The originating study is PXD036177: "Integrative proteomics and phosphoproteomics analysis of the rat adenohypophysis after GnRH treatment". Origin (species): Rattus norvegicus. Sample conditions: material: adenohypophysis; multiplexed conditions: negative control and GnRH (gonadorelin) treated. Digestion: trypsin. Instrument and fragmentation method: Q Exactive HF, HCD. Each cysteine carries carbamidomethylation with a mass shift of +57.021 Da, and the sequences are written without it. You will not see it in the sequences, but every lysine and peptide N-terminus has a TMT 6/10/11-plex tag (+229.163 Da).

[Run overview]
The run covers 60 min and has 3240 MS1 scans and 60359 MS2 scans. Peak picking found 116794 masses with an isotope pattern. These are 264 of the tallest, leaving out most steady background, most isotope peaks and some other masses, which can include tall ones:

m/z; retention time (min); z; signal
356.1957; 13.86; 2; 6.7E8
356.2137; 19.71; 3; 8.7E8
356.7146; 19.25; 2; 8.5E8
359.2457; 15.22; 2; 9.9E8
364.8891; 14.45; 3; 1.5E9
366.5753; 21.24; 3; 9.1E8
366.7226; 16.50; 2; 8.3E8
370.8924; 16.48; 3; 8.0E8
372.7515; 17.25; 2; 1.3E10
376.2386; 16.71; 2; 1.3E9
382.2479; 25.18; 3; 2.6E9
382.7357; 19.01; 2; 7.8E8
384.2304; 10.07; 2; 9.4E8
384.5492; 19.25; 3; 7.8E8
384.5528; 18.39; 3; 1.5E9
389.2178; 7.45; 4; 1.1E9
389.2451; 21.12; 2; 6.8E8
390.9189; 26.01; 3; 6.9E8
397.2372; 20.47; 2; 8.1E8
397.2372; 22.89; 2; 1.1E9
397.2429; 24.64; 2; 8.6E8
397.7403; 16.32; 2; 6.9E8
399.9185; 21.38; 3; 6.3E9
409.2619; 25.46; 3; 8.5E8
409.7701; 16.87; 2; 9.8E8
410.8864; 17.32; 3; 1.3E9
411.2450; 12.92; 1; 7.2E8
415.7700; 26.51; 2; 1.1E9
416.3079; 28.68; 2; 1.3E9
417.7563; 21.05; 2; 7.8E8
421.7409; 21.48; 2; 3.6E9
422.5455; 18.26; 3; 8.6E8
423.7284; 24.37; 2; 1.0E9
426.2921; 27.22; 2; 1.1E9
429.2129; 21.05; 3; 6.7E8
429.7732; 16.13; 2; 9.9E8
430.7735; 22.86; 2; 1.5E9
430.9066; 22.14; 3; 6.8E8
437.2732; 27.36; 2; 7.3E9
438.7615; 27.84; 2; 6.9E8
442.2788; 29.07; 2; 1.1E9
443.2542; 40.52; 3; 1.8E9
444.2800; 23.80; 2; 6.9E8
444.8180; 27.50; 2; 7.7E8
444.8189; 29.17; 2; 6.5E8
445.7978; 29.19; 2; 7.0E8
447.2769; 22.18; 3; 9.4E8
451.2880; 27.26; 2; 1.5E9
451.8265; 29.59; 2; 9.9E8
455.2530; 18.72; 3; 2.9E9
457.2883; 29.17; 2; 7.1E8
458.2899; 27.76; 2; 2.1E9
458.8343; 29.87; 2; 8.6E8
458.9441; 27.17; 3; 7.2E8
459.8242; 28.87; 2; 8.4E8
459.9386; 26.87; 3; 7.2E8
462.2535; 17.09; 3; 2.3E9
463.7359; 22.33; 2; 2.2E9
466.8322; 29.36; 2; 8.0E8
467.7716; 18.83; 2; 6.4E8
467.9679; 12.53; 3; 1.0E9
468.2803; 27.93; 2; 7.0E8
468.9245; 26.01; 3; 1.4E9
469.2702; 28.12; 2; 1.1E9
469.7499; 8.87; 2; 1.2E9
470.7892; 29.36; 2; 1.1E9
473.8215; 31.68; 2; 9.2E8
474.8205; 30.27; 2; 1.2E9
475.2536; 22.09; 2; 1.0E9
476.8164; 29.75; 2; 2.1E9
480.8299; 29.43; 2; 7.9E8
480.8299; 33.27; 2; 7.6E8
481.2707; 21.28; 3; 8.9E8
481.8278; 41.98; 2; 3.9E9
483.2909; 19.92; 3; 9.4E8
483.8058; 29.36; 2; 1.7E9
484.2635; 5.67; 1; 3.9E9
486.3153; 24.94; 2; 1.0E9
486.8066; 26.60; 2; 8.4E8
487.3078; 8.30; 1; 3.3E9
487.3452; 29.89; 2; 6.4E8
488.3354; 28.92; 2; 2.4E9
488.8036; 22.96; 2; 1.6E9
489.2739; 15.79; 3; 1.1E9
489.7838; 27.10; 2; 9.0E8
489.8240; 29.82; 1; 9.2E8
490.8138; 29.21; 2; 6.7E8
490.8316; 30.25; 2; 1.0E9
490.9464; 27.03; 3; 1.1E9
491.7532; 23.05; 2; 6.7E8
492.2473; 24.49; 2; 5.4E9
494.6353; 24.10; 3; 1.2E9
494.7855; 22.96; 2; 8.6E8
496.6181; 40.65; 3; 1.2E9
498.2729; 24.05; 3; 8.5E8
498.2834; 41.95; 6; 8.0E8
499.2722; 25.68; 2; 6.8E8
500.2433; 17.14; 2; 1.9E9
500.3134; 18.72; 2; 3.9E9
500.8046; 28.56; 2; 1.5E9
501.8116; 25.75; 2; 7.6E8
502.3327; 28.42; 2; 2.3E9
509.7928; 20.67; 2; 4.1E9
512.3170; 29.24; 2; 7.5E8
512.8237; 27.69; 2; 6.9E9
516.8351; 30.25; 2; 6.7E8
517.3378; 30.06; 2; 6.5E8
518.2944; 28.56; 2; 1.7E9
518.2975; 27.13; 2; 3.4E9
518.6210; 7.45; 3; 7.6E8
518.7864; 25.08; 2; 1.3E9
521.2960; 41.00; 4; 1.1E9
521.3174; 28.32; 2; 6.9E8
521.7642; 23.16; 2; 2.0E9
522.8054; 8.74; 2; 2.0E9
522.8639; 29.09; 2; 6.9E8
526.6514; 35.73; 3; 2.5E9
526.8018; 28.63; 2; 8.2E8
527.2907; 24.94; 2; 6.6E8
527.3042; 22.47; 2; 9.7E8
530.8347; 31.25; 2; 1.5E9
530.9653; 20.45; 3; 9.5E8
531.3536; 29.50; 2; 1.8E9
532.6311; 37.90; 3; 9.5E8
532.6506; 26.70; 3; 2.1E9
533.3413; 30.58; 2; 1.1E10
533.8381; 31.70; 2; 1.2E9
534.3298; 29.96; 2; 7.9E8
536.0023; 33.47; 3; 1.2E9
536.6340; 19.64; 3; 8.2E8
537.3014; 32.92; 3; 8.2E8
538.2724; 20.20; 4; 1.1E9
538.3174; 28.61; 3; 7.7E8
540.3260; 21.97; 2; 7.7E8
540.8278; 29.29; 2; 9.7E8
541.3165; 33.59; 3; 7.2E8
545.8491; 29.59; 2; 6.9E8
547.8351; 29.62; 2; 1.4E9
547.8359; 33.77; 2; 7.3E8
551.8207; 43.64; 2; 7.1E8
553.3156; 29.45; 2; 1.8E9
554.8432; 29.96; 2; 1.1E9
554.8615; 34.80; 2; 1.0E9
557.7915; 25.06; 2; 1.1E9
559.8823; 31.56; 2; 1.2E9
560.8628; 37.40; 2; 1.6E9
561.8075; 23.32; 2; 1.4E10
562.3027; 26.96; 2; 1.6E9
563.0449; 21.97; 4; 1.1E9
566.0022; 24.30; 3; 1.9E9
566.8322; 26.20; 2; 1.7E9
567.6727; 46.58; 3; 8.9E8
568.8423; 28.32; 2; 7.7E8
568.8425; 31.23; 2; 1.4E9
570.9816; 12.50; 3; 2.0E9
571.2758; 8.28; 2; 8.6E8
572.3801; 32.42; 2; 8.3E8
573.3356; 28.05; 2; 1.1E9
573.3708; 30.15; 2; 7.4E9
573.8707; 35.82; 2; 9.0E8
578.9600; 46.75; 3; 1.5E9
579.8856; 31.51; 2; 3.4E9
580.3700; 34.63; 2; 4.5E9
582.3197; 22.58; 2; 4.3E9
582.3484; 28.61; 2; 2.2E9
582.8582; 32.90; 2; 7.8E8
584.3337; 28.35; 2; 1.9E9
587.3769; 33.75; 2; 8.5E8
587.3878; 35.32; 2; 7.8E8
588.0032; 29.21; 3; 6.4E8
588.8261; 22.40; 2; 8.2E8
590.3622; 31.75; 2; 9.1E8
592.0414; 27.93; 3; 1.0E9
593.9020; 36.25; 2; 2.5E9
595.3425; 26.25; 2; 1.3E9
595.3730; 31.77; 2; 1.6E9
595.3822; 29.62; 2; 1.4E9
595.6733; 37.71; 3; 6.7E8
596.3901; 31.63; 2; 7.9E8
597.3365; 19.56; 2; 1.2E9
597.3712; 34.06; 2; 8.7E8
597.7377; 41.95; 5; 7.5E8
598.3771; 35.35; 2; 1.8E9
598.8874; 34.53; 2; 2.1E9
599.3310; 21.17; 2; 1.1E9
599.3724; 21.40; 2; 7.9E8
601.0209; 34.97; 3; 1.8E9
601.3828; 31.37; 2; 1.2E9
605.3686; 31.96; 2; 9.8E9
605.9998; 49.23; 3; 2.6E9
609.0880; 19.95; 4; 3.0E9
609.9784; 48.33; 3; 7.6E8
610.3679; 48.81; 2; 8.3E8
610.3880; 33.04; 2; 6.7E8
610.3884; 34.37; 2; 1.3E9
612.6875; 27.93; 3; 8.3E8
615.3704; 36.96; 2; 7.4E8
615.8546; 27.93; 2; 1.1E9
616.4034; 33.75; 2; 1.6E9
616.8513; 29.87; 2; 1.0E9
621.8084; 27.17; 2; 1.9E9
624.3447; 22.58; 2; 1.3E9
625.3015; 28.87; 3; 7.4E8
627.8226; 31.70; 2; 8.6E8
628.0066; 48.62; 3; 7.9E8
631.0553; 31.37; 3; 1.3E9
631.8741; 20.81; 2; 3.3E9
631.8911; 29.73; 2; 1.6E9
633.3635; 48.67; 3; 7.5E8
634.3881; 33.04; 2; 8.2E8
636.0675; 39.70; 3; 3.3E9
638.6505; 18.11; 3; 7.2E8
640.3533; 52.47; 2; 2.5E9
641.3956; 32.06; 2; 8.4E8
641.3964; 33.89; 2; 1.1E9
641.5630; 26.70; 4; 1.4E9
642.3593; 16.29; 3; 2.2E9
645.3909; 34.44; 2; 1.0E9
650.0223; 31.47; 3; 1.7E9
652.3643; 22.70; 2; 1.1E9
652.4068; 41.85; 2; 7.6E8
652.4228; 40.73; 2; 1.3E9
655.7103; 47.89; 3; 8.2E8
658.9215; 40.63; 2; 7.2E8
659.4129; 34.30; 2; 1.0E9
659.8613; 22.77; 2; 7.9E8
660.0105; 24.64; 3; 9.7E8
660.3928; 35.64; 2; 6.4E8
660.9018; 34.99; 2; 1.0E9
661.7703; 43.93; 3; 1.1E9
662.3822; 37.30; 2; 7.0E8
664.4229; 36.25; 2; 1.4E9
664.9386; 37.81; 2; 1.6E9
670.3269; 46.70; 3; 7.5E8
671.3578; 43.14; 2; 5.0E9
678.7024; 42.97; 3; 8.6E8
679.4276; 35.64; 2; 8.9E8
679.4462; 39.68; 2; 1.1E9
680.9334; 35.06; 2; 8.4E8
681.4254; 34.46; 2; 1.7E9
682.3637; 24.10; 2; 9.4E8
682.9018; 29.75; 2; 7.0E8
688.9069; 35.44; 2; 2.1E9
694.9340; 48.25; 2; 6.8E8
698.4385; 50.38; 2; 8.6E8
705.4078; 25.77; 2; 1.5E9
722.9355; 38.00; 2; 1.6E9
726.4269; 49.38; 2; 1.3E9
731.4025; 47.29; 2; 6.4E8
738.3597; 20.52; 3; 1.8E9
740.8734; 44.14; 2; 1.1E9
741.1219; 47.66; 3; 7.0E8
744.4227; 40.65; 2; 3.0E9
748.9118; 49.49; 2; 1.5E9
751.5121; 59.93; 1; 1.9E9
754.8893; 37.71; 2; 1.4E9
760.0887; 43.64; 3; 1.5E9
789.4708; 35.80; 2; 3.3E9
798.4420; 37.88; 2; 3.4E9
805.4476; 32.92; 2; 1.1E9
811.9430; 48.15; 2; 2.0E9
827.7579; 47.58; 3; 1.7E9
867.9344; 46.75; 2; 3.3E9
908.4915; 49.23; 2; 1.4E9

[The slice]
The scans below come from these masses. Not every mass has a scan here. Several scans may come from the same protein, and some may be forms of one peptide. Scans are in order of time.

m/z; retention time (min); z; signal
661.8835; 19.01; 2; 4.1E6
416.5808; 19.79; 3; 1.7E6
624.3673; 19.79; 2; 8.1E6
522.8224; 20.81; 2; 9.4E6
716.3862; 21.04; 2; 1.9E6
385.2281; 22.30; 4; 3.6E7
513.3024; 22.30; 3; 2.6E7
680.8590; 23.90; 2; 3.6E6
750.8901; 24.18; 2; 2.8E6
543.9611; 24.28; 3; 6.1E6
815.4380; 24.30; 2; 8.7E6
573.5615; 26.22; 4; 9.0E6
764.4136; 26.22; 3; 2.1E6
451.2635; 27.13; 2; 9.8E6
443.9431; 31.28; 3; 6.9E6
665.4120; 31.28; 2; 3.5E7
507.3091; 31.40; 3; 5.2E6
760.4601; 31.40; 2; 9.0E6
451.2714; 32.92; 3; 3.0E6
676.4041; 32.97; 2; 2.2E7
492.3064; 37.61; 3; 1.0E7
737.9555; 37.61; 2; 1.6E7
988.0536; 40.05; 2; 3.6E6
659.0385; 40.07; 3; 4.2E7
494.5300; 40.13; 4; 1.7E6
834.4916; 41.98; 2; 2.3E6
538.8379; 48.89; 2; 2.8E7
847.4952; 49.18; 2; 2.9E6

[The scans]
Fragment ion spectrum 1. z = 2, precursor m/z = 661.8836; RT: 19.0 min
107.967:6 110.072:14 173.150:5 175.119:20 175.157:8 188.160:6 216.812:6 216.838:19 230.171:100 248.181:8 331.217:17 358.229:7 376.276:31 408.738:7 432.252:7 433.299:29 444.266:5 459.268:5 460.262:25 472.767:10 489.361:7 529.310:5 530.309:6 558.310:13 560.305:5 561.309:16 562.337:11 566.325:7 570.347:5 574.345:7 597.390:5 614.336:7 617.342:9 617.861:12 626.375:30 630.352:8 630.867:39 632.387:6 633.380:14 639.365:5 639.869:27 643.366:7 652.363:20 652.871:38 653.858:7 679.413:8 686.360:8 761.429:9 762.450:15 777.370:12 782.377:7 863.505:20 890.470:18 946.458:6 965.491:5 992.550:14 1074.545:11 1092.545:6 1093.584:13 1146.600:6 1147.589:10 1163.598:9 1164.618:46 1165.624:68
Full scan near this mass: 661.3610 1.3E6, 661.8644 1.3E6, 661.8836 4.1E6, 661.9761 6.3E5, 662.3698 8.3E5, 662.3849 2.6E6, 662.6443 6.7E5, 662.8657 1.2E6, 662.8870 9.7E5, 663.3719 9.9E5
Peak labels: 230.171 cleaved tag, 652.871 precursor-H2O++, 376.276 y1, 433.299 y2, 460.262 b2, 863.505 y6, 890.470 b6, 331.217 b1, 561.309 b3, 762.450 y5, 992.550 y7, 562.337 y3, 761.429 b5, 432.252 y6++
Possible identities: {"TETVTEGK": "99%"}

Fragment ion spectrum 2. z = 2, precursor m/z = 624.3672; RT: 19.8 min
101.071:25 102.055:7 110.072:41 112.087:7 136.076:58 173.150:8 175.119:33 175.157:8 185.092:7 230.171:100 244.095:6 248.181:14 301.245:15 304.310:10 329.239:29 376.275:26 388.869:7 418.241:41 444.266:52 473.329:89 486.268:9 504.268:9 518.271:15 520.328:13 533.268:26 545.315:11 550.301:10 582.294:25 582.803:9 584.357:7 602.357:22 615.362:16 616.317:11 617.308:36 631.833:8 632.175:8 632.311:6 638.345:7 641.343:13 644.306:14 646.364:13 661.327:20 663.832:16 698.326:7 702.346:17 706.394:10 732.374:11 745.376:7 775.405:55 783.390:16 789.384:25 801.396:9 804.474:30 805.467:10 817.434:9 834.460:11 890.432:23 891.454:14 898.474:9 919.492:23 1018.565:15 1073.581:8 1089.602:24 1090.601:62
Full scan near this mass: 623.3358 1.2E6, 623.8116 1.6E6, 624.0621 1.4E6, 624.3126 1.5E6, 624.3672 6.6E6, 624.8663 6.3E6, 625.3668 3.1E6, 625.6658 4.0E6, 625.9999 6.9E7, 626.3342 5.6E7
Peak labels: 230.171 cleaved tag, 473.329 y2, 775.405 b5, 444.266 b2, 804.474 y5, 329.239 b1, 376.275 y1, 919.492 y6, 615.362 precursor-H2O++, 301.245 a1, 646.364 b4, 545.315 b3, 102.055 immonium E, 584.357 y3-H2O
Possible identities: {"VDTTEPK": "99%"}

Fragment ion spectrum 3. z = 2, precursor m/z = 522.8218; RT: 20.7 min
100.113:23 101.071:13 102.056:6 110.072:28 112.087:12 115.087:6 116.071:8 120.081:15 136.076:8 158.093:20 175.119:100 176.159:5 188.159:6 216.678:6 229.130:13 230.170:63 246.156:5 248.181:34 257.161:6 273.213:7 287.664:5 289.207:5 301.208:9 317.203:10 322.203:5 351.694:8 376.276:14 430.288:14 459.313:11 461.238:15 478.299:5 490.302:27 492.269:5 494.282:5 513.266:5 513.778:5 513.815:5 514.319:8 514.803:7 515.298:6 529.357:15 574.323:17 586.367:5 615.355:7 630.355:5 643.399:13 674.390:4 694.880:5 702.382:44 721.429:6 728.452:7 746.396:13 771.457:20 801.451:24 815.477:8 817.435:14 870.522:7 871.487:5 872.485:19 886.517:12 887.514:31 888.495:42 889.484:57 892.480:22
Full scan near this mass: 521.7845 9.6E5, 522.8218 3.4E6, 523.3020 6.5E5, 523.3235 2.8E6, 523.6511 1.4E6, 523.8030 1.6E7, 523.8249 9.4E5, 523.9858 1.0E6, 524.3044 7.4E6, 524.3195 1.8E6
Peak labels: 175.119 y1, 230.170 cleaved tag, 771.457 b5, 158.093 y1-NH3, 529.357 b3, 430.288 b2, 643.399 b4, 101.071 immonium Q, 112.087 immonium R-NH3, 317.203 b1, 870.522 b6, 615.355 y5, 728.452 y6, 257.161 y2-NH3, 513.815 precursor-H2O++, 289.207 a1
Possible identities: {"SIVNQVR": "99%"}

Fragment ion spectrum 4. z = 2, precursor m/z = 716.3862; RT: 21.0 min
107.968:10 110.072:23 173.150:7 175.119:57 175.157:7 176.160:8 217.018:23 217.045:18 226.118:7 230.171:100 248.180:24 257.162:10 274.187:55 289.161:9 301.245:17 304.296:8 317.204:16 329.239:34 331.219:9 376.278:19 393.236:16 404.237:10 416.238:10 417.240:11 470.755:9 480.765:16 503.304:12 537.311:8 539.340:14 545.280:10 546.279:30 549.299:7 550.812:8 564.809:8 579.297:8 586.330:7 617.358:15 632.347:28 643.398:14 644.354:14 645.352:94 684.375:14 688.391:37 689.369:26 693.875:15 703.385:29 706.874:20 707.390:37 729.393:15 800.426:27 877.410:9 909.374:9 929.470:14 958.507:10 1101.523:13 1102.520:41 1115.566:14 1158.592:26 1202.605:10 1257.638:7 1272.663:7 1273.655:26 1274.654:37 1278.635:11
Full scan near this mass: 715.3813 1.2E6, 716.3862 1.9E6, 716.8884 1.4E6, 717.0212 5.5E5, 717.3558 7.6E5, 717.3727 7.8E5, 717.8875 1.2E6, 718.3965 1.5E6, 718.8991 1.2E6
Peak labels: 230.171 cleaved tag, 175.119 y1, 274.187 y2, 707.390 precursor-H2O++, 703.385 b5, 632.347 b4, 800.426 b6, 1158.592 b10, 317.204 b1, 729.393 y7, 1115.566 y11, 929.470 y9, 503.304 b3, 257.162 y2-NH3, 958.507 b8, 404.237 b2, 1257.638 b11
Possible identities: {"SSVEAPSAAEVR": "99%"}

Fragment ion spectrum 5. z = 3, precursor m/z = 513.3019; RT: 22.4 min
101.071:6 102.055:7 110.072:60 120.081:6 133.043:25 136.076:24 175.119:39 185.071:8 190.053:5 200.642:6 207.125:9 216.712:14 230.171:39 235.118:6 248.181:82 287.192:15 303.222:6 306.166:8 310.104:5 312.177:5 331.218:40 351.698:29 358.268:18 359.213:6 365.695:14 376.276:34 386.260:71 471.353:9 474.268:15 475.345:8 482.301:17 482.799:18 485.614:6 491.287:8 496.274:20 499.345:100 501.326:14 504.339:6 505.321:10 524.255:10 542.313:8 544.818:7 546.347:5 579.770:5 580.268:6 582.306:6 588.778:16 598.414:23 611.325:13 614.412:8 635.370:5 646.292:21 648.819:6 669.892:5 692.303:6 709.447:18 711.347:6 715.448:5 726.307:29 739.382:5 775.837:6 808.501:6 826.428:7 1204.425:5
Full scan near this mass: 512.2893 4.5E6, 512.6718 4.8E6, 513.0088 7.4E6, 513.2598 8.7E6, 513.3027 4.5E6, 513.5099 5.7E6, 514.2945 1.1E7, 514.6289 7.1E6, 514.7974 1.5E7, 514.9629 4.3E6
Peak labels: 110.072 immonium H, 331.218 a1, 230.171 cleaved tag, 376.276 y1, 496.274 b2, 709.447 y4, 358.268 y1-H2O, 365.695 b4++, 475.345 y2, 102.055 immonium E, 359.213 b1, 120.081 immonium F
Possible identities: {"EHPHVSFVK": "99%"}

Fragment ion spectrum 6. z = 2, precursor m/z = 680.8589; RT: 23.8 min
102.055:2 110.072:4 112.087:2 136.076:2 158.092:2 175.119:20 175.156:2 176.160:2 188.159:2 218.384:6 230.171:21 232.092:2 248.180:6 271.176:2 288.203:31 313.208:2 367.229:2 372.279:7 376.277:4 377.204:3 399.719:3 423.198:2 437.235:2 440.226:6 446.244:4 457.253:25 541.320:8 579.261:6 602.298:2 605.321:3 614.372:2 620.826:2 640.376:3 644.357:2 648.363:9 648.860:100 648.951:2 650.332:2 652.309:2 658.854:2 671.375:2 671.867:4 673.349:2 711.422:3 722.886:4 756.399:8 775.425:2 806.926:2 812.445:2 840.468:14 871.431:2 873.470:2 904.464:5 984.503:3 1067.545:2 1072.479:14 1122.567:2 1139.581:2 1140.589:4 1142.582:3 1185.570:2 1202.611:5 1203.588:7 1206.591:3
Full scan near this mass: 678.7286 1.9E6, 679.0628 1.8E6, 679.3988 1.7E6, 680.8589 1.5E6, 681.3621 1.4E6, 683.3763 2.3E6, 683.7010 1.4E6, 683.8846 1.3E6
Peak labels: 648.860 precursor-CH4SO++, 457.253 y4, 230.171 cleaved tag, 175.119 y1, 840.468 b6-CH4SO, 541.320 b3-CH4SO, 756.399 y7, 440.226 y4-NH3, 904.464 b6, 711.422 b5-CH4SO, 377.204 b1, 605.321 b3, 984.503 y9, 775.425 b5, 871.431 y8, 112.087 immonium R-NH3, 158.092 y1-NH3, 102.055 immonium E
Possible identities: {"M[+15.9949]IDVAEPGQR": "99%"}

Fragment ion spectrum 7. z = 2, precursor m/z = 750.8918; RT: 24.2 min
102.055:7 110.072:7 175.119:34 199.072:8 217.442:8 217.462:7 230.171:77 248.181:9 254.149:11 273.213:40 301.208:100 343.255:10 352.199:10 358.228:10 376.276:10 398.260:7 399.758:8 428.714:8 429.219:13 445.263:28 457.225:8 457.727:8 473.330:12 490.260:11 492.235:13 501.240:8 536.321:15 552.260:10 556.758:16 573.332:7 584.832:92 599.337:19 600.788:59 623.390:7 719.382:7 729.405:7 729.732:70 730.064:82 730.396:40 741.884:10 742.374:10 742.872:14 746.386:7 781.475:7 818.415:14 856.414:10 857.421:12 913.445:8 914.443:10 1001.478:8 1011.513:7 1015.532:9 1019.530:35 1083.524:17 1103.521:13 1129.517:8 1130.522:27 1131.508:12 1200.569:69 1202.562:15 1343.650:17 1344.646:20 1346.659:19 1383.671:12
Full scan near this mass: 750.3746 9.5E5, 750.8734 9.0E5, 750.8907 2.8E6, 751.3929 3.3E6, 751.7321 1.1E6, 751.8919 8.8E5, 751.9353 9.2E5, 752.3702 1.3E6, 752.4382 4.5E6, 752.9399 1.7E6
Peak labels: 301.208 b1, 230.171 cleaved tag, 1200.569 y11, 600.788 y11++, 273.213 a1, 175.119 y1, 742.872 precursor-NH3++ isotope, 1103.521 y10, 490.260 y4, 742.374 precursor-NH3++, 552.260 y10++, 741.884 precursor-H2O++, 1011.513 b8, 398.260 b2, 102.055 immonium E
Possible identities: {"APPAANMESVER": "90%"}

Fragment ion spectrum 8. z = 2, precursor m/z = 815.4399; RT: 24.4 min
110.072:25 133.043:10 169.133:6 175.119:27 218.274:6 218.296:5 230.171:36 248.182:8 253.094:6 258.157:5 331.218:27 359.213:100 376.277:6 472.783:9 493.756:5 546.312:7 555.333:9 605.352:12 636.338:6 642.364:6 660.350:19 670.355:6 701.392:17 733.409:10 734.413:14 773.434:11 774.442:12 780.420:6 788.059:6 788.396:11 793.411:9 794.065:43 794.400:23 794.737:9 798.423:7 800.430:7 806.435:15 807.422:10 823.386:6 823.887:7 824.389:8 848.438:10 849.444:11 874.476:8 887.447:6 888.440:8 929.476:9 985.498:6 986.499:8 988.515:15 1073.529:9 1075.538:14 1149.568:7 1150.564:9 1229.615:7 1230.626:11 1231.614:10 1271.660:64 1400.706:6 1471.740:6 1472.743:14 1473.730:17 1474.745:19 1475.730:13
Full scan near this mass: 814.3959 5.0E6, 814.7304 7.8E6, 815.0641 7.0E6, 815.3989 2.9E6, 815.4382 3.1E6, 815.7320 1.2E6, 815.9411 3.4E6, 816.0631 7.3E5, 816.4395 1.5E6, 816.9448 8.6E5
Peak labels: 359.213 b1, 1271.660 y13, 230.171 cleaved tag, 175.119 y1, 331.218 a1, 701.392 y7, 806.435 precursor-H2O++, 988.515 y10, 1075.538 y11, 1073.529 b9, 555.333 b3, 929.476 b7, 800.430 b6, 887.447 y9, 642.364 b4, 636.338 y13++
Possible identities: {"EPVSTGESGPVSVR": "99%"}

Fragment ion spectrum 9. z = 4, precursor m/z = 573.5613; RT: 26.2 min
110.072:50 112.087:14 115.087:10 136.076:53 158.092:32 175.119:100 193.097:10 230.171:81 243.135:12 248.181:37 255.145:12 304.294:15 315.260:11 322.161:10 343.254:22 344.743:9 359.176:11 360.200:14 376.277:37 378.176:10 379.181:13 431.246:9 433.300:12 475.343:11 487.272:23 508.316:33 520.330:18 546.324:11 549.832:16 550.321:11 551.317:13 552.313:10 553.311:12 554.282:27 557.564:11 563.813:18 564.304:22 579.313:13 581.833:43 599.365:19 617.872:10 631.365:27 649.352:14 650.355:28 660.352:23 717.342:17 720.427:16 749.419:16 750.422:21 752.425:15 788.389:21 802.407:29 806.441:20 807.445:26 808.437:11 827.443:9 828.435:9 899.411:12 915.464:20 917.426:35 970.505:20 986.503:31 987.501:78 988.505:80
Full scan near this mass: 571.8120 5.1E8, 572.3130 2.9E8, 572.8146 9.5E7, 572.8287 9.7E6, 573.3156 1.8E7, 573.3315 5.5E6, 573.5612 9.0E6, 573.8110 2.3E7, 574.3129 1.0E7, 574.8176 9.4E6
Peak labels: 175.119 y1, 230.171 cleaved tag, 136.076 immonium Y, 110.072 immonium H, 581.833 b6++, 917.426 y8, 508.316 b5++, 158.092 y1-NH3, 631.365 b7++, 554.282 y5, 788.389 y7, 717.342 y6, 752.425 b9++, 112.087 immonium R-NH3, 360.200 y3, 899.411 y8-H2O, 557.564 precursor-CH4SO++++, 359.176 y6++, 344.743 b2++
Possible identities: {"TKPTEM[+15.9949]VIEAYGHGQR": "99%"}

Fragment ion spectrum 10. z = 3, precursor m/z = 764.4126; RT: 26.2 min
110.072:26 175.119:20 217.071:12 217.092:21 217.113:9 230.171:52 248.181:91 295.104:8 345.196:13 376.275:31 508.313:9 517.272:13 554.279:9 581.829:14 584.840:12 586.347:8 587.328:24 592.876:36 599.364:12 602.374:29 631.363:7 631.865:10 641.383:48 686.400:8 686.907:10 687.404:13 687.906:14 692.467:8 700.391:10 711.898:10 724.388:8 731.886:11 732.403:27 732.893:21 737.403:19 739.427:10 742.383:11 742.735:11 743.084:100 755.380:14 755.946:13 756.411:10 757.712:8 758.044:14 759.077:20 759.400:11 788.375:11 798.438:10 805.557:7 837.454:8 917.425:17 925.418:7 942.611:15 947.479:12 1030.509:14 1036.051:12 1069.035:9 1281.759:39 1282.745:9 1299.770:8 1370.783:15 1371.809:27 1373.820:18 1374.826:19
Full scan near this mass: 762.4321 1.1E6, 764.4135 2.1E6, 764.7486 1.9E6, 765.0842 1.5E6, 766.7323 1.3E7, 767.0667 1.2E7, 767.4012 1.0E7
The same neutral mass as scan 9, in a different charge state and at about the same time. Recurring here: that scan's b5++, b6++, b7++, y1, y5, y7 and y8.
Peak labels: 743.084 precursor-CH4SO+++, 230.171 cleaved tag, 110.072 immonium H, 175.119 y1, 1374.826 b8, 917.425 y8, 1030.509 y9, 687.906 b8++, 581.829 b6++, 788.375 y7, 631.865 b7++ isotope, 508.313 b5++, 554.279 y5, 631.363 b7++
Possible identities: {"TKPTEM[+15.9949]VIEAYGHGQR": "90%"}

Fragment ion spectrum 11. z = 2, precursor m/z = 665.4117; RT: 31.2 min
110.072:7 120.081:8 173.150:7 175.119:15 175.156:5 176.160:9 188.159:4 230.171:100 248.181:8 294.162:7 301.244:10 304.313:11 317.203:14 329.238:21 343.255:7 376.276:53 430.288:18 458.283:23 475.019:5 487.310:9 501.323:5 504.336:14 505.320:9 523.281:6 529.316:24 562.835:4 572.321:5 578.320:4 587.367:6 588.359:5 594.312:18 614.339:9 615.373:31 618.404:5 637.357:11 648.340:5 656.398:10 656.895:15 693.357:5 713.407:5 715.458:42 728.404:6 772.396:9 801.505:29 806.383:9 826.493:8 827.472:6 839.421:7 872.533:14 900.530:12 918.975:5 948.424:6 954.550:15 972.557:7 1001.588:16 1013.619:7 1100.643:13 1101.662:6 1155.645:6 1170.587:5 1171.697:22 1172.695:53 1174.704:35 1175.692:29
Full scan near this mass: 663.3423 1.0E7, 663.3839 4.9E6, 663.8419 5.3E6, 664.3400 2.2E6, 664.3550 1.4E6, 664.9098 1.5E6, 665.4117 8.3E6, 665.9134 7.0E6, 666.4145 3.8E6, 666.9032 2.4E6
Peak labels: 230.171 cleaved tag, 376.276 y1, 801.505 y5, 529.316 b3, 458.283 b2, 329.238 b1, 430.288 a2, 1001.588 y7, 954.550 b7, 656.895 precursor-NH3++, 872.533 y6, 504.336 y2, 301.244 a1, 656.398 precursor-H2O++, 487.310 y2-NH3, 826.493 b6, 713.407 b5, 501.323 a3
Possible identities: {"VEAPSLQK": "99%"}

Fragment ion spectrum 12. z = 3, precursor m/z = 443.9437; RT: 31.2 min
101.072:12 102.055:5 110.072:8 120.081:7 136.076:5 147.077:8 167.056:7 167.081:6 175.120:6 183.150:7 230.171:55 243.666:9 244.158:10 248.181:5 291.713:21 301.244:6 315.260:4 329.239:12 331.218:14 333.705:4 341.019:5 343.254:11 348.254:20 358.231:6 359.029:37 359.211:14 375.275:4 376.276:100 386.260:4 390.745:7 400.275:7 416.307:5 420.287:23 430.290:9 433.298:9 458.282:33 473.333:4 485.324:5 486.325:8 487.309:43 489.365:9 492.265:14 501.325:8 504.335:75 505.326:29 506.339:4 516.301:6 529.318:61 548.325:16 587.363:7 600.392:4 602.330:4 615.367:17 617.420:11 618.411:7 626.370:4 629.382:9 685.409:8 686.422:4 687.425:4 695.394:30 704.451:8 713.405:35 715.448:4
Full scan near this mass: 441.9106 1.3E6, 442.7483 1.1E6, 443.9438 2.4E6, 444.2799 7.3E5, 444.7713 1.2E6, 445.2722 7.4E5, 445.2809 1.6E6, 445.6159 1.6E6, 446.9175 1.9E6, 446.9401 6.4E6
The same neutral mass as scan 11, at another charge and at about the same time. Recurring here: scan 11's b1, b2, b3, b5, y1 and y2.
Peak labels: 376.276 y1, 504.335 y2, 529.318 b3, 230.171 cleaved tag, 487.309 y2-NH3, 713.405 b5, 458.282 b2, 695.394 b5-H2O, 101.072 immonium Q, 329.239 b1, 617.420 y3, 244.158 y2-NH3++, 430.290 a2, 685.409 a5, 486.325 y2-H2O, 501.325 a3, 704.451 y4, 301.244 a1, 102.055 immonium E, 626.370 b4, 687.425 y4-NH3, 600.392 y3-NH3
Possible identities: {"VEAPSLQK": "99%"}

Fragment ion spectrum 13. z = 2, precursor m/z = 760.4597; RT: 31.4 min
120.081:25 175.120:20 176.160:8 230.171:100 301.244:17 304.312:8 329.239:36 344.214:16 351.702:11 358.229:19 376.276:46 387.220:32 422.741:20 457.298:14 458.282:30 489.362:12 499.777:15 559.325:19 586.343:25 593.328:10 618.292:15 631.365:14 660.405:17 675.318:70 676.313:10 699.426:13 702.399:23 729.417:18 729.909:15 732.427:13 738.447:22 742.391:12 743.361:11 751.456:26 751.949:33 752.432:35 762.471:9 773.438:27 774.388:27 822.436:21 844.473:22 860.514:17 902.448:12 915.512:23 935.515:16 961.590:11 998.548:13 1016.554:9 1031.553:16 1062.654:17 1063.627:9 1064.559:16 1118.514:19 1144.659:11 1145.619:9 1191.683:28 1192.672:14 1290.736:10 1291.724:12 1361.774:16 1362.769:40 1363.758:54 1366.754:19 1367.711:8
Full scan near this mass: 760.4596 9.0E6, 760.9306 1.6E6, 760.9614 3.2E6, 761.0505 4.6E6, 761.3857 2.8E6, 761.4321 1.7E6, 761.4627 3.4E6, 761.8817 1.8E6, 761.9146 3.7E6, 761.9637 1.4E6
Peak labels: 230.171 cleaved tag, 376.276 y1, 329.239 b1, 751.949 precursor-NH3++, 458.282 b2, 1191.683 y9, 751.456 precursor-H2O++, 559.325 b3, 301.244 a1, 1062.654 y8, 1031.553 b8, 489.362 y2, 1144.659 b9, 961.590 y7
Possible identities: {"VETTVTGNIK": "95%"}
Likely interfering peptide: QTTAAAAATFSEQVGGGSGGAGR, charge 3, m/z 761.05; its peaks: 175.120 y1, 631.365 b4, 675.318 y9, 702.399 b5, 773.438 b6, 774.388 y10, 844.473 b7, 902.448 y11, 915.512 b8, 1016.554 b9, 1118.514 y13

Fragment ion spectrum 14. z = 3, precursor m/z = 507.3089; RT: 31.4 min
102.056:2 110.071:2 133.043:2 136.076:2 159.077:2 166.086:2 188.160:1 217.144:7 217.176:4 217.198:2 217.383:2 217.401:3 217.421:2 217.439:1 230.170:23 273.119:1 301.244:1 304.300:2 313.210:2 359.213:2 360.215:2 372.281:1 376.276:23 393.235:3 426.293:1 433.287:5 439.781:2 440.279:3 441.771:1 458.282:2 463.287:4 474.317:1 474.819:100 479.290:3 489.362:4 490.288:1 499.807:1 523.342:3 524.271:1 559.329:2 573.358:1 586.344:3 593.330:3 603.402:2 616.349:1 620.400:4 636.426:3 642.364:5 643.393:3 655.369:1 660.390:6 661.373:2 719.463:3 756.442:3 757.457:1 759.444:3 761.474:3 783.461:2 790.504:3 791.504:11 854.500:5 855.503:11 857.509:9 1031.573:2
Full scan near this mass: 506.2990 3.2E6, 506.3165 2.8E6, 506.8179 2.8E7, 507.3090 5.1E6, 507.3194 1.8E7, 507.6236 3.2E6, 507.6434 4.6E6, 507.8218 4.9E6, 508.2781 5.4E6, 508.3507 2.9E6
The same neutral mass as scan 13, at another charge and at about the same time. Recurring here: scan 13's b2, b3, b8, y1 and y2.
Peak labels: 230.170 cleaved tag, 376.276 y1, 642.364 b4-H2O, 489.362 y2, 643.393 y4-NH3, 759.444 b5, 761.474 y5, 440.279 b2-H2O, 603.402 y3, 559.329 b3, 458.282 b2, 1031.573 b8, 102.056 immonium E, 301.244 a1
Possible identities: {"VETTVTGNIK": "99%"}

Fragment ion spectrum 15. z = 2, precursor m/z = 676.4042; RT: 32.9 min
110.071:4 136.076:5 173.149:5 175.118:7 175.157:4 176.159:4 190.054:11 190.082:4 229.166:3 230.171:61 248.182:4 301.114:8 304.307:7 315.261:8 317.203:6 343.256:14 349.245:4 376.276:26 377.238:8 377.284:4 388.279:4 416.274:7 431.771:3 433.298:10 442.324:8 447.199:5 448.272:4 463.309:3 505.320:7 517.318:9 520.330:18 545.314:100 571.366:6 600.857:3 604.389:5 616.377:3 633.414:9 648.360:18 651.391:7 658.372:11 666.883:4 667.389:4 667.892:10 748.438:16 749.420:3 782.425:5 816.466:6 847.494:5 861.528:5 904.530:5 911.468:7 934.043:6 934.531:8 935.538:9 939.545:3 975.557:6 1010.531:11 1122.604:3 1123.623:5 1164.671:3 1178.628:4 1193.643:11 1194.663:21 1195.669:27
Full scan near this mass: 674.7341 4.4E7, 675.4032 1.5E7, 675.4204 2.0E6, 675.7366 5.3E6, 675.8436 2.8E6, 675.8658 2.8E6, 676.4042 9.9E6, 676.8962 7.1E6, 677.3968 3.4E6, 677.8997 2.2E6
Peak labels: 230.171 cleaved tag, 376.276 y1, 667.892 precursor-NH3++, 377.238 b1, 505.320 y2, 975.557 y7, 904.530 y6, 847.494 b6, 604.389 y3, 349.245 a1, 448.272 b2, 667.389 precursor-H2O++
Possible identities: {"FASNVVEK": "90%"}

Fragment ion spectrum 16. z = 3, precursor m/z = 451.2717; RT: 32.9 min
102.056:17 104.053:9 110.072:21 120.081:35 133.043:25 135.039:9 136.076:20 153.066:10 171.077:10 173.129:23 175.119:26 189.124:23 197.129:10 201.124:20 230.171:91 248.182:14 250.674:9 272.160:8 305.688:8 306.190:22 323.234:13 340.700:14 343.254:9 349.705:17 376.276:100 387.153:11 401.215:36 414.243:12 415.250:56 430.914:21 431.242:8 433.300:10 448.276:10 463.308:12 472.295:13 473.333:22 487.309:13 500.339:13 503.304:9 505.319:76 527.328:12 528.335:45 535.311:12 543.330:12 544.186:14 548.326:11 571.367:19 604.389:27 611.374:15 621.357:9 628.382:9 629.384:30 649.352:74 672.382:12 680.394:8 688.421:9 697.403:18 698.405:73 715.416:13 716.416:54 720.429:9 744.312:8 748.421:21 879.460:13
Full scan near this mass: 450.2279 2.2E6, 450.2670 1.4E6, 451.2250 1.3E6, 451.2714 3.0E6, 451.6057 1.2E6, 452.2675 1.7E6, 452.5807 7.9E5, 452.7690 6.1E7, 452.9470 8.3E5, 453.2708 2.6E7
The same neutral mass as scan 15, in a different charge state and at about the same time. The peaks in common include that scan's b2, y1, y2 and y3.
Peak labels: 376.276 y1, 230.171 cleaved tag, 505.319 y2, 649.352 b4, 120.081 immonium F, 604.389 y3, 748.421 b5, 102.056 immonium E, 487.309 y2-H2O, 535.311 b3, 448.276 b2, 720.429 a5, 621.357 a4
Possible identities: {"FASNVVEK": "99%"}

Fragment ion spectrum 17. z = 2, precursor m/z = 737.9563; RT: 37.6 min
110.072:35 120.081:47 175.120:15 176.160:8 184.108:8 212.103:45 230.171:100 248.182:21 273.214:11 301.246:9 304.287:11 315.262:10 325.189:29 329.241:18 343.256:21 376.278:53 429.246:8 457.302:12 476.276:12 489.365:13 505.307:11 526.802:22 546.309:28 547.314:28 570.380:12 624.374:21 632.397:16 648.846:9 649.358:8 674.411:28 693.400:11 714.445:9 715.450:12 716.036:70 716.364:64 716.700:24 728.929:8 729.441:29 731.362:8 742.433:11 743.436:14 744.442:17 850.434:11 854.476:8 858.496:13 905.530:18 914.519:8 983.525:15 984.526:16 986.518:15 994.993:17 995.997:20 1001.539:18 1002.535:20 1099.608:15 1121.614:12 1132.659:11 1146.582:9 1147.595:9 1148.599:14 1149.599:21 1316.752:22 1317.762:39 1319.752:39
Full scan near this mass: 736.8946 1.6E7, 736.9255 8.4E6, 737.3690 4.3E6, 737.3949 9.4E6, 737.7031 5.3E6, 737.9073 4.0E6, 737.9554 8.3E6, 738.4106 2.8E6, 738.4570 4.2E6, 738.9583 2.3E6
Peak labels: 230.171 cleaved tag, 376.278 y1, 729.441 precursor-NH3++, 343.256 b1, 905.530 y6, 744.442 b5, 858.496 b6, 489.365 y2, 570.380 b3, 457.302 b2, 1132.659 y8, 315.262 a1, 714.445 y4-NH3
Possible identities: {"LNLSSNQLK": "99%"}

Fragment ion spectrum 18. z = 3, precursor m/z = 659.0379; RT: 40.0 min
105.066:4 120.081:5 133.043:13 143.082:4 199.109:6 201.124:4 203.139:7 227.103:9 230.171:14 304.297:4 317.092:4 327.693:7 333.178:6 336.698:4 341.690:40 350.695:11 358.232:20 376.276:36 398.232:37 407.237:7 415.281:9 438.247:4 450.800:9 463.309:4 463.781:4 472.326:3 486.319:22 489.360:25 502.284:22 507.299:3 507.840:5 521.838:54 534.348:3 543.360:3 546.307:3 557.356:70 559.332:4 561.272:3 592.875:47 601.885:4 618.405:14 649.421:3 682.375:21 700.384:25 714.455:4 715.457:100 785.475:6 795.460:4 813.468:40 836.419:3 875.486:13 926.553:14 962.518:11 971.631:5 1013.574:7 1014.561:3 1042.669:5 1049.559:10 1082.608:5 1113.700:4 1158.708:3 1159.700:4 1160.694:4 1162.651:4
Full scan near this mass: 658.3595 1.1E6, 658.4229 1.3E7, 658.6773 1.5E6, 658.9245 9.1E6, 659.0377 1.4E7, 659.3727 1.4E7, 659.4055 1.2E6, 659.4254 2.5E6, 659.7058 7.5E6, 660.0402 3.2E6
Peak labels: 715.457 y4, 813.468 b6, 376.276 y1, 489.360 y2, 700.384 b5, 502.284 b3, 682.375 b5-H2O, 358.232 y4++, 926.553 b7, 618.405 y3, 230.171 cleaved tag, 133.043 immonium C(cam), 875.486 y5, 962.518 y6, 1049.559 y7, 227.103 internal-PE, 785.475 a6, 199.109 internal-PT, 1082.608 b9-H2O, 201.124 internal-LS, 795.460 b6-H2O, 438.247 y5++
Possible identities: {"ASNPTLLSSCPEIK": "99%"}

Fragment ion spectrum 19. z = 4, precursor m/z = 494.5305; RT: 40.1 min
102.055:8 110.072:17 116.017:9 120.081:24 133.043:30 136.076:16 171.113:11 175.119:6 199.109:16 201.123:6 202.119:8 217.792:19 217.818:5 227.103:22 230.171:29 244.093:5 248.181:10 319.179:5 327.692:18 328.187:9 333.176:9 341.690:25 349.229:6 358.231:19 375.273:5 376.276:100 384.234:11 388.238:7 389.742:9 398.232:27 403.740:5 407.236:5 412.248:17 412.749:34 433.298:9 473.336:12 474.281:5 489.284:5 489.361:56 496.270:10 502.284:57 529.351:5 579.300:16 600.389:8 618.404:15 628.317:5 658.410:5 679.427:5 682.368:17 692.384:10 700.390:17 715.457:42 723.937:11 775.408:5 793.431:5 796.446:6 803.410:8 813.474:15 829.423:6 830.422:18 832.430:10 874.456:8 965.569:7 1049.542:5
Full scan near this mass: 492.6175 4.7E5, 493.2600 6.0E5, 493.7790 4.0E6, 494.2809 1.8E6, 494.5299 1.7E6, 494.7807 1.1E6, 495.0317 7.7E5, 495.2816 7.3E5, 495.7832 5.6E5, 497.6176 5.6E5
Same neutral mass as scan 18, in a different charge state and at about the same time. Shared peaks include that scan's b3, b5, b6, y1, y2, y3, y4 and y4++.
Peak labels: 376.276 y1, 502.284 b3, 489.361 y2, 715.457 y4, 133.043 immonium C(cam), 230.171 cleaved tag, 358.231 y4++, 700.390 b5, 682.368 b5-H2O, 618.404 y3, 813.474 b6, 102.055 immonium E, 600.389 y3-H2O, 388.238 b2, 796.446 b6-NH3, 349.229 y4-H2O++
Possible identities: {"ASNPTLLSSCPEIK": "99%"}

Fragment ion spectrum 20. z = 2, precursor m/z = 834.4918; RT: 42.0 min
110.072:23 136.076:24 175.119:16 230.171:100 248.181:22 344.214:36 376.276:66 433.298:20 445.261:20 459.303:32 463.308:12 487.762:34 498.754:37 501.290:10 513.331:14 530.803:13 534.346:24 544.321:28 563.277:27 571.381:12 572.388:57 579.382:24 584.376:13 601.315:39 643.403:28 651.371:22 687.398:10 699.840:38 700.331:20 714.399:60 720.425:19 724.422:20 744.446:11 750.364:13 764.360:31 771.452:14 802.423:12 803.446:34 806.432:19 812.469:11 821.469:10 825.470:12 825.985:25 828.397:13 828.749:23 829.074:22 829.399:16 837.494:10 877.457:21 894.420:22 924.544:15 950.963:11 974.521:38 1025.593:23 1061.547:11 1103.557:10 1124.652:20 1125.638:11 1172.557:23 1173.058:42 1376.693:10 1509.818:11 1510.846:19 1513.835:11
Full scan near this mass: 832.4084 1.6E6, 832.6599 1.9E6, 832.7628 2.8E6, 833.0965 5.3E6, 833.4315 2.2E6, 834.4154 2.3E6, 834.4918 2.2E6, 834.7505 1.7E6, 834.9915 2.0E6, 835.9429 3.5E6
Peak labels: 230.171 cleaved tag, 376.276 y1, 344.214 b1, 643.403 b4, 825.985 precursor-NH3++, 1025.593 y7, 1124.652 y8, 445.261 b2, 724.422 y4, 924.544 y6, 463.308 y2, 744.446 b5
Possible identities: {"NTVVTSINFSK": "99%"}

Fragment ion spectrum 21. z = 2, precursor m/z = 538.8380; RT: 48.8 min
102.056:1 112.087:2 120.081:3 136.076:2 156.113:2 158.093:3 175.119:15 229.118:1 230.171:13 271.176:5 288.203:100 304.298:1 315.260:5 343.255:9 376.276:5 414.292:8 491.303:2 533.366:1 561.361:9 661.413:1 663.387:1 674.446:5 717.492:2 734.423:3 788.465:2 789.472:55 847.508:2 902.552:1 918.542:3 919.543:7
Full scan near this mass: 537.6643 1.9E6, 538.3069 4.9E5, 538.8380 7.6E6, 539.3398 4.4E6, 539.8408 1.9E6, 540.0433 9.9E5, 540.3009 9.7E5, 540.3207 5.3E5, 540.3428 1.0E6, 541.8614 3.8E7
Peak labels: 288.203 y2, 789.472 b5, 175.119 y1, 230.171 cleaved tag, 343.255 b1, 561.361 b3, 414.292 b2, 271.176 y2-NH3, 674.446 b4, 315.260 a1, 158.093 y1-NH3, 734.423 y6, 120.081 immonium F, 112.087 immonium R-NH3, 902.552 b6, 533.366 a3, 663.387 y5, 229.118 internal-LD
Possible identities: {"LAFLDLR": "75%", "LAFIDLR": "20%"}
Leucine and isoleucine cannot be told apart here.

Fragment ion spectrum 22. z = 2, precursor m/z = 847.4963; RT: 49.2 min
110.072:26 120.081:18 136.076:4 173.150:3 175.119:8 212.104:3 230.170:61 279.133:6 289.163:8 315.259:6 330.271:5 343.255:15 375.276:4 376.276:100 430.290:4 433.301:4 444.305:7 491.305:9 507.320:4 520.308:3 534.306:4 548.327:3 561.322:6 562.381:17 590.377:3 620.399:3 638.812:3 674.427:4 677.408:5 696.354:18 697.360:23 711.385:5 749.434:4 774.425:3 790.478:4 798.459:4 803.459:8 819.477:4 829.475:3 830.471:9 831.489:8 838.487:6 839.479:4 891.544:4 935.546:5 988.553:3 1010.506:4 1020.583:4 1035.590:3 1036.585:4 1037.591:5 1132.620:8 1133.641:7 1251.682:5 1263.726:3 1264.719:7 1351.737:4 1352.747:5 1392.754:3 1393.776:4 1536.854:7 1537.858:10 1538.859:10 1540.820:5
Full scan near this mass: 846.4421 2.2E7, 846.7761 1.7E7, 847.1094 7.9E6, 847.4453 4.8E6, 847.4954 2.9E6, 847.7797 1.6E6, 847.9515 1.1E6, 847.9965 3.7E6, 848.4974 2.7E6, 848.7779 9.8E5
Peak labels: 376.276 y1, 230.170 cleaved tag, 562.381 y3, 343.255 b1, 1132.620 b8, 803.459 b5, 1133.641 y8, 1264.719 y9, 838.487 precursor-H2O++, 315.259 a1, 561.322 b3, 1352.747 y10 isotope, 677.408 y4, 430.290 b2, 891.544 y6, 1020.583 y7, 674.427 b4, 1351.737 y10, 790.478 y5
Possible identities: {"LSMLETIDSVK": "99%"}

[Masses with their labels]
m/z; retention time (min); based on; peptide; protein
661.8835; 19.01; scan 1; TETVTEGK; Gprin1
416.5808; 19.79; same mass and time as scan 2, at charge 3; VDTTEPK; Gprin1
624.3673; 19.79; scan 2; VDTTEPK; Gprin1
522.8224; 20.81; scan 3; SIVNQVR; Dcaf5
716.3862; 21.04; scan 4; SSVEAPSAAEVR; Gprin1
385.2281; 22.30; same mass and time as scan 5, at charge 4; EHPHVSFVK; Glrx3
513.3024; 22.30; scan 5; EHPHVSFVK; Glrx3
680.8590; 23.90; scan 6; M[+15.9949]IDVAEPGQR; Pum1
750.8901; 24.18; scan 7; APPAANMESVER; Dcaf5
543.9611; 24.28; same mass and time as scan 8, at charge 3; EPVSTGESGPVSVR; Gprin1
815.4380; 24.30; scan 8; EPVSTGESGPVSVR; Gprin1
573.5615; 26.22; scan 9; TKPTEM[+15.9949]VIEAYGHGQR; Plpbp
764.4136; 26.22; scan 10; TKPTEM[+15.9949]VIEAYGHGQR; Plpbp
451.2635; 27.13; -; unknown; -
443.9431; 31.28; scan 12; VEAPSLQK; Gprin1
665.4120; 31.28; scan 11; VEAPSLQK; Gprin1
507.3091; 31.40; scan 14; VETTVTGNIK; Gprin1
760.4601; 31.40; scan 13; VETTVTGNIK; Gprin1
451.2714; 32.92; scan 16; FASNVVEK; Pum1
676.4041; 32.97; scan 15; FASNVVEK; Pum1
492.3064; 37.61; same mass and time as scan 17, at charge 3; LNLSSNQLK; Lrrc40
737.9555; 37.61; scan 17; LNLSSNQLK; Lrrc40
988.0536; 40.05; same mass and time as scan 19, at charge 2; ASNPTLLSSCPEIK; Plpbp
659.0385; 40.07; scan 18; ASNPTLLSSCPEIK; Plpbp
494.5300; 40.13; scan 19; ASNPTLLSSCPEIK; Plpbp
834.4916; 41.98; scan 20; NTVVTSINFSK; Lrrc40
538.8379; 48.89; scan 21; LAFLDLR (I or L uncertain); Lrrc40
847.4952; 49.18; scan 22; LSMLETIDSVK; Plpbp

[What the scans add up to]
- Scans 1, 2, 4, 8, 11, 12, 13 and 14: 6 peptides of G protein-regulated inducer of neurite outgrowth 1 (Gprin1, A0A8I6AJM0). These scans cover residues 81-92, 298-311, 391-400, 438-445, 538-544 and 562-569 of its 914 residues.
- Scans 3 and 7: 2 peptides of DDB1- and CUL4-associated factor 5 (Dcaf5, A6HCI8). These scans cover residues 334-340 and 647-658 of its 946 residues.
- Scans 6, 15 and 16: 2 peptides of Pumilio homolog 1 (Pum1, A6ISP6). These scans cover residues 1080-1087 and 1131-1140 of its 1189 residues.
- Scans 9, 10, 18, 19 and 22: 3 peptides of Pyridoxal phosphate homeostasis protein (Plpbp, A0ABK0LN13). These scans cover residues 48-63, 77-90 and 111-121 of its 297 residues.
- Scans 17, 20 and 21: 3 peptides of Leucine rich repeat containing 40 (Lrrc40, A0A8I6GL58). These scans cover residues 202-210, 424-434 and 474-480 of its 602 residues.